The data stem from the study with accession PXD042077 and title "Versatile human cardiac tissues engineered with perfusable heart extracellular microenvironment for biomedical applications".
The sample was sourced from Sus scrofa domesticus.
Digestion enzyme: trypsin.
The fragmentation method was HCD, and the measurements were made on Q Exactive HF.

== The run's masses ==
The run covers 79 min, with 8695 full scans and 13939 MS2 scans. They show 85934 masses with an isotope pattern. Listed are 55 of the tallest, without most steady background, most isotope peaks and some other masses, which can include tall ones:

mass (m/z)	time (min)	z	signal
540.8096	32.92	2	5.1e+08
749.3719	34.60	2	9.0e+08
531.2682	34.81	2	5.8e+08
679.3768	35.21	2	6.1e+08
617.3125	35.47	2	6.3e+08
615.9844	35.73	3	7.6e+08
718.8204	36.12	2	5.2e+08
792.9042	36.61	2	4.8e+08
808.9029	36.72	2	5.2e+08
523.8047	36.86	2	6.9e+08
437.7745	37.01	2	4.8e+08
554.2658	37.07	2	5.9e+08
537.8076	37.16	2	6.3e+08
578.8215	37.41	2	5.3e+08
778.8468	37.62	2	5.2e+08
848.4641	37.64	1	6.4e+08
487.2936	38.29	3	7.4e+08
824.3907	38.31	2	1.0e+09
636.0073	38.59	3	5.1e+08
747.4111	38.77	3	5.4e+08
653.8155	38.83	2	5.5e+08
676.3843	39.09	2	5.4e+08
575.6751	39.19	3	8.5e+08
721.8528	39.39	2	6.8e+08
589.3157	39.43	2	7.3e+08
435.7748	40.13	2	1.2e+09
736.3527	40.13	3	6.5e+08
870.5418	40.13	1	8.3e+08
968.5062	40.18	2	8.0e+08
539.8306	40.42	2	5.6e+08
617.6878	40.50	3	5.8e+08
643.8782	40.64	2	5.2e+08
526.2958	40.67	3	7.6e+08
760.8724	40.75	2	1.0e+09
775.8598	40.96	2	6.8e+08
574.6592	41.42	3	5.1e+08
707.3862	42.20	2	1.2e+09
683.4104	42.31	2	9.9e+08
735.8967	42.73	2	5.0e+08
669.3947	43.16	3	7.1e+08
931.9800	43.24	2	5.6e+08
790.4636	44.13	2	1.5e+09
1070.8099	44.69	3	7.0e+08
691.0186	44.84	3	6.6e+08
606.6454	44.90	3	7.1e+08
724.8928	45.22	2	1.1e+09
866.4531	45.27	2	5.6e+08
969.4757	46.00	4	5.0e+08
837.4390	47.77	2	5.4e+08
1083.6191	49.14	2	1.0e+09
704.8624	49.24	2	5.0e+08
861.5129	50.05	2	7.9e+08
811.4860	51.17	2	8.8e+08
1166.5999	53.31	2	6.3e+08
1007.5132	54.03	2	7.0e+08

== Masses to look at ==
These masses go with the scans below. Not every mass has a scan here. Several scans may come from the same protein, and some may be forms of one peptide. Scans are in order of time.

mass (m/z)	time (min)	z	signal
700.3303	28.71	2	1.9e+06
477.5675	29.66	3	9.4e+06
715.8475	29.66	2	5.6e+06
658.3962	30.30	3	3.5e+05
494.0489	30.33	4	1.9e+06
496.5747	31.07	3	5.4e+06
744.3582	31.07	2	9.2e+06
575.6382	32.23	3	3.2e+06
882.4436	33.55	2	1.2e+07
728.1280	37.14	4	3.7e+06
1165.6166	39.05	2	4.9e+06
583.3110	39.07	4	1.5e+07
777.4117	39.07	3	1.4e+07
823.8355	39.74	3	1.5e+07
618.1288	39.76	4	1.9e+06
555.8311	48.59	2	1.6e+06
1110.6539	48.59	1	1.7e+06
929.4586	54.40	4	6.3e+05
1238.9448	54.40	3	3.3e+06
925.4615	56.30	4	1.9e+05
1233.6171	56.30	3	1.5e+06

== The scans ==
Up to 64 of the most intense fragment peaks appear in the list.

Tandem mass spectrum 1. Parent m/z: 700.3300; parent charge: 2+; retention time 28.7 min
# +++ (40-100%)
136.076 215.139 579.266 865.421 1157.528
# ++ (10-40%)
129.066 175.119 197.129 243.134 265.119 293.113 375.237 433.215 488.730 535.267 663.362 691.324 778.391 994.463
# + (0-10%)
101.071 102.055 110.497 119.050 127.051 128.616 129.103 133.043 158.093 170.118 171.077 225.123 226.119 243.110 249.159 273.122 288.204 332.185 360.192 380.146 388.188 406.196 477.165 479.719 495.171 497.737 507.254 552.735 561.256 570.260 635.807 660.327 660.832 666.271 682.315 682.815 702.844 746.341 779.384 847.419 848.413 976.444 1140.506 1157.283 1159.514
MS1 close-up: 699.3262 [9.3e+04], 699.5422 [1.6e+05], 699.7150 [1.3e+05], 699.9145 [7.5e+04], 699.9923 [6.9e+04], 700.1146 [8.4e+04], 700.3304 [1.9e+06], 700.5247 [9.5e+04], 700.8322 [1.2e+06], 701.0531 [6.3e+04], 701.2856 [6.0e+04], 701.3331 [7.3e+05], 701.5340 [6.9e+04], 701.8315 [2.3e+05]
Top candidate: EIYESDKC[Carbamidomethyl]SIR, 99%
Annotated peaks: 102.055 -> a1; 133.043 -> imm. C(cam); 136.076 -> imm. Y; 158.093 -> y1-17; 175.119 -> y1; 215.139 -> a2; 225.123 -> b2-18; 243.134 -> b2; 265.119 -> YE-28 internal; 288.204 -> y2; 293.113 -> YE internal; 332.185 -> y5^2; 375.237 -> y3; 380.146 -> YES internal; 388.188 -> b3-18; 406.196 -> b3; 433.215 -> y7^2; 488.730 -> y8-18^2; 495.171 -> YESD internal; 497.737 -> y8^2; 535.267 -> y4; 570.260 -> y9-18^2; 579.266 -> y9^2; 635.807 -> y10^2; 663.362 -> y5; 691.324 -> parent-18^2; 778.391 -> y6; 847.419 -> y7-18; 865.421 -> y7; 976.444 -> y8-18; 994.463 -> y8; 1140.506 -> y9-17; 1157.528 -> y9

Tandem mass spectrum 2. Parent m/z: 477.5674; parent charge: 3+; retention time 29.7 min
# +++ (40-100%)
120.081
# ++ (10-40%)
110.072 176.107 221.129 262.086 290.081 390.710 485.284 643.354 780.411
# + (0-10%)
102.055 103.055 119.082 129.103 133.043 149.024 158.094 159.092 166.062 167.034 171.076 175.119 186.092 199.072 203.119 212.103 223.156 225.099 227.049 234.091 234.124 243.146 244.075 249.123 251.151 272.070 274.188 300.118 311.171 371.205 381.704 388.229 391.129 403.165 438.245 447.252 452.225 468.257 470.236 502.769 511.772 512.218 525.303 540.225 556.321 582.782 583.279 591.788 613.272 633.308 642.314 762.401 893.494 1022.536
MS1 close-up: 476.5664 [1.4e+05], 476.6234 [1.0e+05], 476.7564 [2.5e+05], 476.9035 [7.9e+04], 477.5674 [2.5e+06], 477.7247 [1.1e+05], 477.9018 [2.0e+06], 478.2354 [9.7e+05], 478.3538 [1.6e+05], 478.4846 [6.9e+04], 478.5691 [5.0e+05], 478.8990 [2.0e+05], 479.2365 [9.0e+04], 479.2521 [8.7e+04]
Top candidate: FTC[Carbamidomethyl]EIHSAPNVR, 99%
Annotated peaks: 102.055 -> imm. E; 110.072 -> imm. H; 120.081 -> imm. F; 133.043 -> imm. C(cam); 158.094 -> y1-17; 175.119 -> y1; 212.103 -> PN internal; 221.129 -> a2; 223.156 -> IH-28 internal; 225.099 -> HS internal; 234.091 -> TC[Carbamidomethyl]-28 internal; 243.146 -> y4^2; 244.075 -> TC[Carbamidomethyl]-18 internal; 249.123 -> b2; 251.151 -> IH internal; 262.086 -> TC[Carbamidomethyl] internal; 272.070 -> C[Carbamidomethyl]E-18 internal; 274.188 -> y2; 290.081 -> C[Carbamidomethyl]E internal; 311.171 -> PNV internal; 371.205 -> y3-17; 381.704 -> y7-18^2; 388.229 -> y3; 390.710 -> y7^2; 391.129 -> TC[Carbamidomethyl]E internal; 403.165 -> C[Carbamidomethyl]EI internal; 438.245 -> y8-18^2; 447.252 -> y8^2; 468.257 -> y4-17; 485.284 -> y4; 502.769 -> y9-18^2; 511.772 -> y9^2; 540.225 -> C[Carbamidomethyl]EIH internal; 556.321 -> y5; 582.782 -> y10-18^2; 583.279 -> y10-17^2; 591.788 -> y10^2; 633.308 -> y11-18^2; 642.314 -> y11^2; 643.354 -> y6; 762.401 -> y7-18; 780.411 -> y7; 893.494 -> y8; 1022.536 -> y9

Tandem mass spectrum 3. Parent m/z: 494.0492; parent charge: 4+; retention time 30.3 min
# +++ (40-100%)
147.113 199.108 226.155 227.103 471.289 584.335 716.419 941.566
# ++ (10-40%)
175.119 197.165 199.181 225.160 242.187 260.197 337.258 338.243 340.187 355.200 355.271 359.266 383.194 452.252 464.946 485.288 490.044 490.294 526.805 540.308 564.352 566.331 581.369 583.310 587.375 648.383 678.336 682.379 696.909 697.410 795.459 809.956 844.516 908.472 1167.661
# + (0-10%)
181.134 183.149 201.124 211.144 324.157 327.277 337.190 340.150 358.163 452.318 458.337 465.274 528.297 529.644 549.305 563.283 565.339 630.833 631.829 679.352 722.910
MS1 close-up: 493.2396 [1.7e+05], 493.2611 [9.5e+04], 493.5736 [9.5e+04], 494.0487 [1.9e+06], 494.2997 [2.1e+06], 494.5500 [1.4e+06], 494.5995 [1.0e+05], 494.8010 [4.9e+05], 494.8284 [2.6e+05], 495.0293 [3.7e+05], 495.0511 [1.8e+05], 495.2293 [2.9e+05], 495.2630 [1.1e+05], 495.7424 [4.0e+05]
Top candidate: KLLPEPKPEPKEEVVLK, 99%
Annotated peaks: 147.113 -> y1; 183.149 -> LP-28 internal; 199.108 -> PE-28 internal; 211.144 -> LP internal; 225.160 -> b2-17; 226.155 -> PK internal; 227.103 -> PE internal; 242.187 -> b2; 260.197 -> y2; 324.157 -> PEP internal; 327.277 -> a3; 337.190 -> EPK-18 internal; 337.258 -> b3-18; 338.243 -> b3-17; 340.150 -> EEV-18 internal; 340.187 -> LPE internal; 355.200 -> EPK internal; 355.271 -> b3; 358.163 -> EEV internal; 359.266 -> y3; 452.252 -> PEPK internal; 452.318 -> b4; 458.337 -> y4; 464.946 -> y12^3; 471.289 -> y8^2; 526.805 -> y9-18^2; 540.308 -> y14^3; 549.305 -> PEPKP internal; 565.339 -> b10^2; 581.369 -> b5; 583.310 -> PKEEV internal; 584.335 -> y10^2; 587.375 -> y5; 648.383 -> y11^2; 682.379 -> PKEEVV internal; 696.909 -> y12^2; 697.410 -> y12^2 M+1; 716.419 -> y6; 809.956 -> y14^2; 844.516 -> y7; 941.566 -> y8; 1167.661 -> y10

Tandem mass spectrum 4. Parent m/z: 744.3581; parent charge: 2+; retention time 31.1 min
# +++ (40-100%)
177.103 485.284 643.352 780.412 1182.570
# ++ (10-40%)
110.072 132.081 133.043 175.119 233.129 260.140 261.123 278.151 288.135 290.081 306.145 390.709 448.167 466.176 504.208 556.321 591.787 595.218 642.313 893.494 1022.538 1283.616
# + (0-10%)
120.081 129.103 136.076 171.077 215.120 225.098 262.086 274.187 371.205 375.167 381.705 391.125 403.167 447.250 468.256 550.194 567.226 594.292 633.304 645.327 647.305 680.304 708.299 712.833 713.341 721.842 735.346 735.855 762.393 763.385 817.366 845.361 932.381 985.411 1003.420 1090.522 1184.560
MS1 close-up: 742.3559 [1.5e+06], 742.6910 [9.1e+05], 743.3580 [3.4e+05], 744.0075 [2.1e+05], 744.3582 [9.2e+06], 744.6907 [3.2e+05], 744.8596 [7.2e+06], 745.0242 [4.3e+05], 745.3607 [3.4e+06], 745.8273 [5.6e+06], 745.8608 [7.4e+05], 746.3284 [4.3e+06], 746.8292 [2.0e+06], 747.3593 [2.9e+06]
Compared with scan 2, the neutral mass is about 57.02 Da heavier. Shared peaks include scan 2's y6, y7, y7^2, y8, y8^2, y9, y10^2 and y11^2. Moved by the same mass: scan 2's b2 to 306.145.
Top candidate: [Carbamidomethyl]-FTC[Carbamidomethyl]EIHSAPNVR, 85%
Annotated peaks: 110.072 -> imm. H; 120.081 -> imm. F; 133.043 -> imm. C(cam); 175.119 -> y1; 177.103 -> a1; 225.098 -> HS internal; 262.086 -> TC[Carbamidomethyl] internal; 274.187 -> y2; 278.151 -> a2; 288.135 -> b2-18; 290.081 -> C[Carbamidomethyl]E internal; 306.145 -> b2; 371.205 -> y3-17; 381.705 -> y7-18^2; 390.709 -> y7^2; 391.125 -> TC[Carbamidomethyl]E internal; 403.167 -> C[Carbamidomethyl]EI internal; 447.250 -> y8^2; 448.167 -> b3-18; 466.176 -> b3; 468.256 -> y4-17; 485.284 -> y4; 556.321 -> y5; 567.226 -> a4; 591.787 -> y10^2; 595.218 -> b4; 633.304 -> y11-18^2; 642.313 -> y11^2; 643.352 -> y6; 680.304 -> a5; 708.299 -> b5; 735.346 -> parent-18^2; 762.393 -> y7-18; 763.385 -> y7-17; 780.412 -> y7; 817.366 -> a6; 845.361 -> b6; 893.494 -> y8; 985.411 -> b8-18; 1022.538 -> y9; 1182.570 -> y10; 1283.616 -> y11

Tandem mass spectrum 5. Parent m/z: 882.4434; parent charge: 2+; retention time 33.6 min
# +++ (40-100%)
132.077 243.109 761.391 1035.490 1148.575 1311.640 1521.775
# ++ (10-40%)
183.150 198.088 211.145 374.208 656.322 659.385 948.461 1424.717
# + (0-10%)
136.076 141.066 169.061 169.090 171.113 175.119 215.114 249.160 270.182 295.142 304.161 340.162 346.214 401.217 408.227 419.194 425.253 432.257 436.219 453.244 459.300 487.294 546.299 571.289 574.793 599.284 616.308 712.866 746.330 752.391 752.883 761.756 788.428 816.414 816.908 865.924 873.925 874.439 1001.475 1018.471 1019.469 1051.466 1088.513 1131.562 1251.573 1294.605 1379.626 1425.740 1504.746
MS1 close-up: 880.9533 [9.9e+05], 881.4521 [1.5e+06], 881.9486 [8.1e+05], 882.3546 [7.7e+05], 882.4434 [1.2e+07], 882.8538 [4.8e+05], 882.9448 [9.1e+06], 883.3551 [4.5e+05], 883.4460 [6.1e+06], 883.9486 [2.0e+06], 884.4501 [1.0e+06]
Top candidate: [Carbamidomethyl]-GQPLYLSC[Carbamidomethyl]ELNKER, 55%
Annotated peaks: 136.076 -> imm. Y; 175.119 -> y1; 183.150 -> PL-28 internal; 211.145 -> PL internal; 215.114 -> a2; 243.109 -> b2; 304.161 -> y2; 340.162 -> b3; 374.208 -> PLY internal; 425.253 -> a4; 432.257 -> y3; 436.219 -> b4-17; 453.244 -> b4; 487.294 -> PLYL internal; 546.299 -> y4; 574.793 -> y9^2; 599.284 -> b5-17; 616.308 -> b5; 656.322 -> y10^2; 659.385 -> y5; 712.866 -> y11^2; 752.391 -> y12-18^2; 752.883 -> y12-17^2; 761.391 -> y12^2; 788.428 -> y6; 816.908 -> y13-17^2; 873.925 -> parent-17^2; 948.461 -> y7; 1018.471 -> y8-17; 1019.469 -> y8-17 M+1; 1035.490 -> y8; 1148.575 -> y9; 1294.605 -> y10-17; 1311.640 -> y10; 1424.717 -> y11; 1504.746 -> y12-17; 1521.775 -> y12

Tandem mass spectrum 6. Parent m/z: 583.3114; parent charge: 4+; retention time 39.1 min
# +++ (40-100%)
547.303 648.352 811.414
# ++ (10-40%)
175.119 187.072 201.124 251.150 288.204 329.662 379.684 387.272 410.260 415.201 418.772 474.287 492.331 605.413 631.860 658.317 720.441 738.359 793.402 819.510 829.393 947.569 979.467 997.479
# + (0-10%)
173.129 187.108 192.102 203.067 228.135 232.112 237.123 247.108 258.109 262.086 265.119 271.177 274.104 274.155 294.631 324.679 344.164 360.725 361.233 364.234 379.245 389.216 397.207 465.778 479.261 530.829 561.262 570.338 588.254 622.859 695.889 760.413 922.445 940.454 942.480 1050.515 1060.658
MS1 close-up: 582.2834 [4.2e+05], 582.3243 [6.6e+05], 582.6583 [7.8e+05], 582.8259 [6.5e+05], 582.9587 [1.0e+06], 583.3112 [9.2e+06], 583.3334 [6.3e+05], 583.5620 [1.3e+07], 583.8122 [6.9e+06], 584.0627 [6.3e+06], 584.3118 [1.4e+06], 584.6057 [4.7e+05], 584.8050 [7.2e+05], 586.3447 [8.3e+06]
Top candidate: KLHIIDVQLSDAGEYTC[Carbamidomethyl]VLR, 99%
Annotated peaks: 173.129 -> LS-28 internal; 175.119 -> y1; 187.072 -> DA internal; 201.124 -> LS internal; 203.067 -> SD internal; 228.135 -> VQ internal; 237.123 -> YT-28 internal; 247.108 -> YT-18 internal; 251.150 -> LH internal; 258.109 -> AGE internal; 262.086 -> TC[Carbamidomethyl] internal; 265.119 -> YT internal; 271.177 -> y2-17; 274.104 -> SDA internal; 274.155 -> y4^2; 288.204 -> y2; 324.679 -> y5^2; 360.725 -> b6^2; 361.233 -> b3-18; 364.234 -> LHI internal; 379.245 -> b3; 387.272 -> y3; 397.207 -> y6-18^2; 410.260 -> b7^2; 465.778 -> b8-17^2; 474.287 -> b8^2; 479.261 -> HIID internal; 492.331 -> b4; 530.829 -> b9^2; 547.303 -> y4; 605.413 -> b5; 622.859 -> b11-18^2; 631.860 -> b11^2; 648.352 -> y5; 695.889 -> b13^2; 720.441 -> b6; 760.413 -> b14^2; 793.402 -> y6-18; 811.414 -> y6; 819.510 -> b7; 922.445 -> y7-18; 940.454 -> y7; 947.569 -> b8; 979.467 -> y8-18; 997.479 -> y8; 1050.515 -> y9-18; 1060.658 -> b9

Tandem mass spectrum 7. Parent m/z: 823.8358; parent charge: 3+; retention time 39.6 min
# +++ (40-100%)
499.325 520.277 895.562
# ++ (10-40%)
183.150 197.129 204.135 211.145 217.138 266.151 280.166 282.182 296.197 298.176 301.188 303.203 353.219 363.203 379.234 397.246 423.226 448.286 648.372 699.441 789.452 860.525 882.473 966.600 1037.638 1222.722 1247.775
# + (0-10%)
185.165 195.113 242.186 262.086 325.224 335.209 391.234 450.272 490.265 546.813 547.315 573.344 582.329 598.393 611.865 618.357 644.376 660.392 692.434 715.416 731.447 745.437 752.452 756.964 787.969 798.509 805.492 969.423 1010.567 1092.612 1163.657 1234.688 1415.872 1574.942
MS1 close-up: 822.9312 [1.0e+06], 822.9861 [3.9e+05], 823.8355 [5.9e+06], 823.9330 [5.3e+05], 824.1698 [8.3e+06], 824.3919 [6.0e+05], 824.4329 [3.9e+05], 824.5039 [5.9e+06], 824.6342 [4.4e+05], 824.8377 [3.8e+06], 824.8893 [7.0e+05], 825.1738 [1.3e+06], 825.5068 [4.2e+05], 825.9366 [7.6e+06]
Top candidate: VIKPPPVEPPPAPIAAPVTVPVVGK, 99%
Annotated peaks: 185.165 -> a2; 195.113 -> PP internal; 197.129 -> PV internal; 204.135 -> y2; 211.145 -> b4-17^2; 242.186 -> IK internal; 266.151 -> PPA internal; 280.166 -> PVT-18 internal; 282.182 -> API internal; 296.197 -> VPV internal; 298.176 -> PVT internal; 303.203 -> y3; 353.219 -> APIA internal; 363.203 -> PPPA internal; 379.234 -> PAPI internal; 391.234 -> PPPV internal; 397.246 -> PVTV internal; 423.226 -> PPVE internal; 448.286 -> y9^2; 450.272 -> PAPIA internal; 499.325 -> y5; 520.277 -> PPPVE internal; 573.344 -> PPPAPI internal; 598.393 -> y6; 611.865 -> b12^2; 660.392 -> b13^2; 699.441 -> y7; 752.452 -> b15^2; 756.964 -> y16^2; 787.969 -> b16^2; 798.509 -> y8; 805.492 -> y17^2; 860.525 -> b8; 895.562 -> y9; 966.600 -> y10; 1037.638 -> y11; 1222.722 -> b12; 1247.775 -> y13; 1415.872 -> y15; 1574.942 -> b16

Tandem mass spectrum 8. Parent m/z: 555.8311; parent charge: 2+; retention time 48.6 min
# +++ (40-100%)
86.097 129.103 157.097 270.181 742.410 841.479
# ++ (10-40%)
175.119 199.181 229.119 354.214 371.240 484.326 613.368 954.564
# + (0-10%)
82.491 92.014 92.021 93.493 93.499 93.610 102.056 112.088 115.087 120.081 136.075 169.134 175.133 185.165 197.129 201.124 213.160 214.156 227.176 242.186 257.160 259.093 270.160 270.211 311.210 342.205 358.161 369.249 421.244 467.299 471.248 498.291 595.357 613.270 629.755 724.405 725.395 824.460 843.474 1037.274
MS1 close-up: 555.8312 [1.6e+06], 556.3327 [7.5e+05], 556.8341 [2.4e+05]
Top candidate: [Carbamyl]-LIVEELPVR, 90%
Annotated peaks: 86.097 -> imm. L/I; 102.056 -> imm. E; 112.088 -> imm. R-17; 129.103 -> a1; 157.097 -> b1; 169.134 -> PV-28 internal; 175.119 -> y1; 185.165 -> IV-28 internal; 197.129 -> PV internal; 201.124 -> VE-28 internal; 213.160 -> IV internal; 229.119 -> VE internal; 242.186 -> a2; 257.160 -> y2-17; 259.093 -> EE internal; 270.181 -> b2; 342.205 -> IVE internal; 354.214 -> y3-17; 358.161 -> VEE internal; 369.249 -> b3; 371.240 -> y3; 421.244 -> y7^2; 467.299 -> y4-17; 471.248 -> IVEE internal; 484.326 -> y4; 498.291 -> b4; 595.357 -> y5-18; 613.368 -> y5; 724.405 -> y6-18; 742.410 -> y6; 824.460 -> y7-17; 841.479 -> y7; 954.564 -> y8

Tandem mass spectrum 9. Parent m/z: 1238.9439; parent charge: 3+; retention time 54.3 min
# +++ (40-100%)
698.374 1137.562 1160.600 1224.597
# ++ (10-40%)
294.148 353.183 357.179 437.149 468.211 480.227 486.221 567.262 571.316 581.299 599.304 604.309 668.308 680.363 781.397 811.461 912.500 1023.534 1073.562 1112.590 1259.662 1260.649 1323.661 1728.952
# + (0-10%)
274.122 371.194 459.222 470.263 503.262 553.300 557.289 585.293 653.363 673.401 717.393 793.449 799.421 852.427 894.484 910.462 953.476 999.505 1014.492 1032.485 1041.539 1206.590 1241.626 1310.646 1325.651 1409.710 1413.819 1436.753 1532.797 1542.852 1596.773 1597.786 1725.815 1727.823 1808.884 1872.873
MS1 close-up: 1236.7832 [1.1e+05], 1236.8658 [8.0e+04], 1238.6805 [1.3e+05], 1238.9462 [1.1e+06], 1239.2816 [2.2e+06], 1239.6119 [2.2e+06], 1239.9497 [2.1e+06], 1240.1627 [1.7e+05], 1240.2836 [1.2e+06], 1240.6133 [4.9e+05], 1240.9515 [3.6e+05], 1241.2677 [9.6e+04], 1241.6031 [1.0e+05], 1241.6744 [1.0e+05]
Top candidate: EIQDIVLTEAESVGSSAIFEC[Carbamidomethyl]LVSPSTAITSWM[Oxidation]K, 99%
Annotated peaks: 274.122 -> C[Carbamidomethyl]L internal; 294.148 -> y2; 353.183 -> b3-18; 357.179 -> IQD internal; 371.194 -> b3; 437.149 -> FEC[Carbamidomethyl] internal; 468.211 -> b4-18; 470.263 -> IQDI internal; 480.227 -> y3; 486.221 -> b4; 503.262 -> y4-64; 567.262 -> y4; 581.299 -> b5-18; 599.304 -> b5; 604.309 -> y5-64; 668.308 -> y5; 680.363 -> b6-18; 698.374 -> b6; 717.393 -> y6-64; 781.397 -> y6; 793.449 -> b7-18; 811.461 -> b7; 852.427 -> y7; 894.484 -> b8-18; 912.500 -> b8; 953.476 -> y8; 1023.534 -> b9-18; 1041.539 -> b9; 1073.562 -> y10-64; 1112.590 -> b10; 1137.562 -> y10; 1160.600 -> y11-64; 1206.590 -> y11-18; 1224.597 -> y11; 1241.626 -> b11; 1259.662 -> y12-64; 1310.646 -> b12-18; 1323.661 -> y12; 1409.710 -> b13-18; 1436.753 -> y13; 1596.773 -> y14; 1597.786 -> y14 M+1; 1725.815 -> y15; 1727.823 -> y32-18^2; 1808.884 -> y16-64; 1872.873 -> y16

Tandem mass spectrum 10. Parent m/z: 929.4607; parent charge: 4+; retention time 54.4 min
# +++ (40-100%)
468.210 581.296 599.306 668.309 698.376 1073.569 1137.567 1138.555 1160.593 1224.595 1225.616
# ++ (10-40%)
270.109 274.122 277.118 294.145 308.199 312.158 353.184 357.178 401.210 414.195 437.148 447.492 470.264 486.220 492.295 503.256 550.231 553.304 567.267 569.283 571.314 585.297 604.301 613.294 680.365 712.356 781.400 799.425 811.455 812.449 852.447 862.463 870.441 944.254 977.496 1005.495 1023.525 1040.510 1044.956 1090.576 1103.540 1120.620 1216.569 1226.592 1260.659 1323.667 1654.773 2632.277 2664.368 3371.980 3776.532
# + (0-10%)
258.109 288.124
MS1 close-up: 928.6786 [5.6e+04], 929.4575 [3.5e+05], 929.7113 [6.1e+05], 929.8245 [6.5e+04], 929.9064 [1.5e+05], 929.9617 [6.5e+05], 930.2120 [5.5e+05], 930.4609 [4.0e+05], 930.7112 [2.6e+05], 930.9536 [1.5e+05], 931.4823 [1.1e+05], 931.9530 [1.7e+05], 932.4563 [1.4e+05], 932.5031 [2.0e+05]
The same neutral mass as scan 9, in a different charge state and at about the same time. The peaks in common include scan 9's b7, y2, y4, y5, y6, y10, y11 and y12.
Top candidate: EIQDIVLTEAESVGSSAIFEC[Carbamidomethyl]LVSPSTAITSWM[Oxidation]K, 90%
Annotated peaks: 274.122 -> C[Carbamidomethyl]L internal; 277.118 -> y2-17; 294.145 -> y2; 353.184 -> b3-18; 357.178 -> IQD internal; 437.148 -> FEC[Carbamidomethyl] internal; 468.210 -> b4-18; 470.264 -> IQDI internal; 486.220 -> b4; 550.231 -> y4-17; 567.267 -> y4; 569.283 -> y10^2; 571.314 -> a5; 581.296 -> b5-18; 599.306 -> b5; 668.309 -> y5; 680.365 -> b6-18; 698.376 -> b6; 781.400 -> y6; 811.455 -> b7; 1023.525 -> b9-18; 1040.510 -> y9; 1073.569 -> y10-64; 1137.567 -> y10; 1160.593 -> y11-64; 1224.595 -> y11; 1323.667 -> y12

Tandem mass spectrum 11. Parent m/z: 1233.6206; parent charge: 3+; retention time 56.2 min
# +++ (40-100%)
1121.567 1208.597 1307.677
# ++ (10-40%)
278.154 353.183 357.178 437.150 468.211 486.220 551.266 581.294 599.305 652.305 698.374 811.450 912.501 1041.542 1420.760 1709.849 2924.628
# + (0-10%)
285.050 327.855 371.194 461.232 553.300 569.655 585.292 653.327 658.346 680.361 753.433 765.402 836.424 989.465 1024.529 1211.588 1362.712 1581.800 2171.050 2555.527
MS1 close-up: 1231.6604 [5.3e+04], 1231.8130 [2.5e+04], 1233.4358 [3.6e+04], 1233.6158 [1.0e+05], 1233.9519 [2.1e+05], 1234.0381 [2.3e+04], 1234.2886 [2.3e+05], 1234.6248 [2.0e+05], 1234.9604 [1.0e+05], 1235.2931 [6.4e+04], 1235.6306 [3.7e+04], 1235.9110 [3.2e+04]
Against scan 9, the neutral mass is about 15.97 Da lighter. Shared peaks include that scan's b3, b4, b5, b6, b7, b8 and b9. Shifted by that mass: that scan's y12 to 1307.677, y13 to 1420.760, y15 to 1709.849.
Top candidate: EIQDIVLTEAESVGSSAIFEC[Carbamidomethyl]LVSPSTAITSWMK, 90%
Annotated peaks: 278.154 -> y2; 353.183 -> b3-18; 357.178 -> IQD internal; 371.194 -> b3; 437.150 -> FEC[Carbamidomethyl] internal; 468.211 -> b4-18; 486.220 -> b4; 551.266 -> y4; 581.294 -> b5-18; 599.305 -> b5; 652.305 -> y5; 680.361 -> b6-18; 698.374 -> b6; 765.402 -> y6; 811.450 -> b7; 836.424 -> y7; 912.501 -> b8; 1024.529 -> y9; 1041.542 -> b9; 1121.567 -> y10; 1208.597 -> y11; 1307.677 -> y12; 1420.760 -> y13; 1709.849 -> y15

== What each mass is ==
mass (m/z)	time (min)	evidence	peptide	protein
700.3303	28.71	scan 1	EIYESDKC[Carbamidomethyl]SIR	Titin (A0A8D0P1X1)
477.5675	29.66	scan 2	FTC[Carbamidomethyl]EIHSAPNVR	Titin (A0A8D0P1X1)
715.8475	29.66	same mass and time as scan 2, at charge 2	FTC[Carbamidomethyl]EIHSAPNVR	Titin (A0A8D0P1X1)
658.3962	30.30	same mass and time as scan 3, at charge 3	KLLPEPKPEPKEEVVLK	Titin (A0A8D0P1X1)
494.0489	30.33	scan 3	KLLPEPKPEPKEEVVLK	Titin (A0A8D0P1X1)
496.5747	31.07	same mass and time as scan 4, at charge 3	[Carbamidomethyl]-FTC[Carbamidomethyl]EIHSAPNVR	Titin (A0A8D0P1X1)
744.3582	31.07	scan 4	[Carbamidomethyl]-FTC[Carbamidomethyl]EIHSAPNVR	Titin (A0A8D0P1X1)
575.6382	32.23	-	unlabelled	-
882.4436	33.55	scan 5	[Carbamidomethyl]-GQPLYLSC[Carbamidomethyl]ELNKER (uncertain)	Titin (A0A8D0P1X1), if the peptide is right
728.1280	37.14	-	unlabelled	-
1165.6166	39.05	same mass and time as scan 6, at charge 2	KLHIIDVQLSDAGEYTC[Carbamidomethyl]VLR	Titin (A0A8D0P1X1)
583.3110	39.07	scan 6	KLHIIDVQLSDAGEYTC[Carbamidomethyl]VLR	Titin (A0A8D0P1X1)
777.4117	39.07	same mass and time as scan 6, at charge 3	KLHIIDVQLSDAGEYTC[Carbamidomethyl]VLR	Titin (A0A8D0P1X1)
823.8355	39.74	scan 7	VIKPPPVEPPPAPIAAPVTVPVVGK	Titin (A0A8D0P1X1)
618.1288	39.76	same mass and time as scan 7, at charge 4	VIKPPPVEPPPAPIAAPVTVPVVGK	Titin (A0A8D0P1X1)
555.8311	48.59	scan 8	[Carbamyl]-LIVEELPVR	Titin (A0A8D0P1X1)
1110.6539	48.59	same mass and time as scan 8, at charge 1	[Carbamyl]-LIVEELPVR	Titin (A0A8D0P1X1)
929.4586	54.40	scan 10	EIQDIVLTEAESVGSSAIFEC[Carbamidomethyl]LVSPSTAITSWM[Oxidation]K	Titin (A0A8D0P1X1)
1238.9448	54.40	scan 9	EIQDIVLTEAESVGSSAIFEC[Carbamidomethyl]LVSPSTAITSWM[Oxidation]K	Titin (A0A8D0P1X1)
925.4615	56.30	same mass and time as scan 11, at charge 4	EIQDIVLTEAESVGSSAIFEC[Carbamidomethyl]LVSPSTAITSWMK	Titin (A0A8D0P1X1)
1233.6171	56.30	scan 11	EIQDIVLTEAESVGSSAIFEC[Carbamidomethyl]LVSPSTAITSWMK	Titin (A0A8D0P1X1)

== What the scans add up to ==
- Scans 1, 2, 3, 4, 6, 7, 8, 9, 10 and 11: 7 peptides of Titin (A0A8D0P1X1). These scans cover residues 4460-4471, 4480-4490, 4541-4557, 4639-4663, 4728-4761, 4782-4801 and 4813-4821 of its 27034 residues. Scan 5 may belong here too.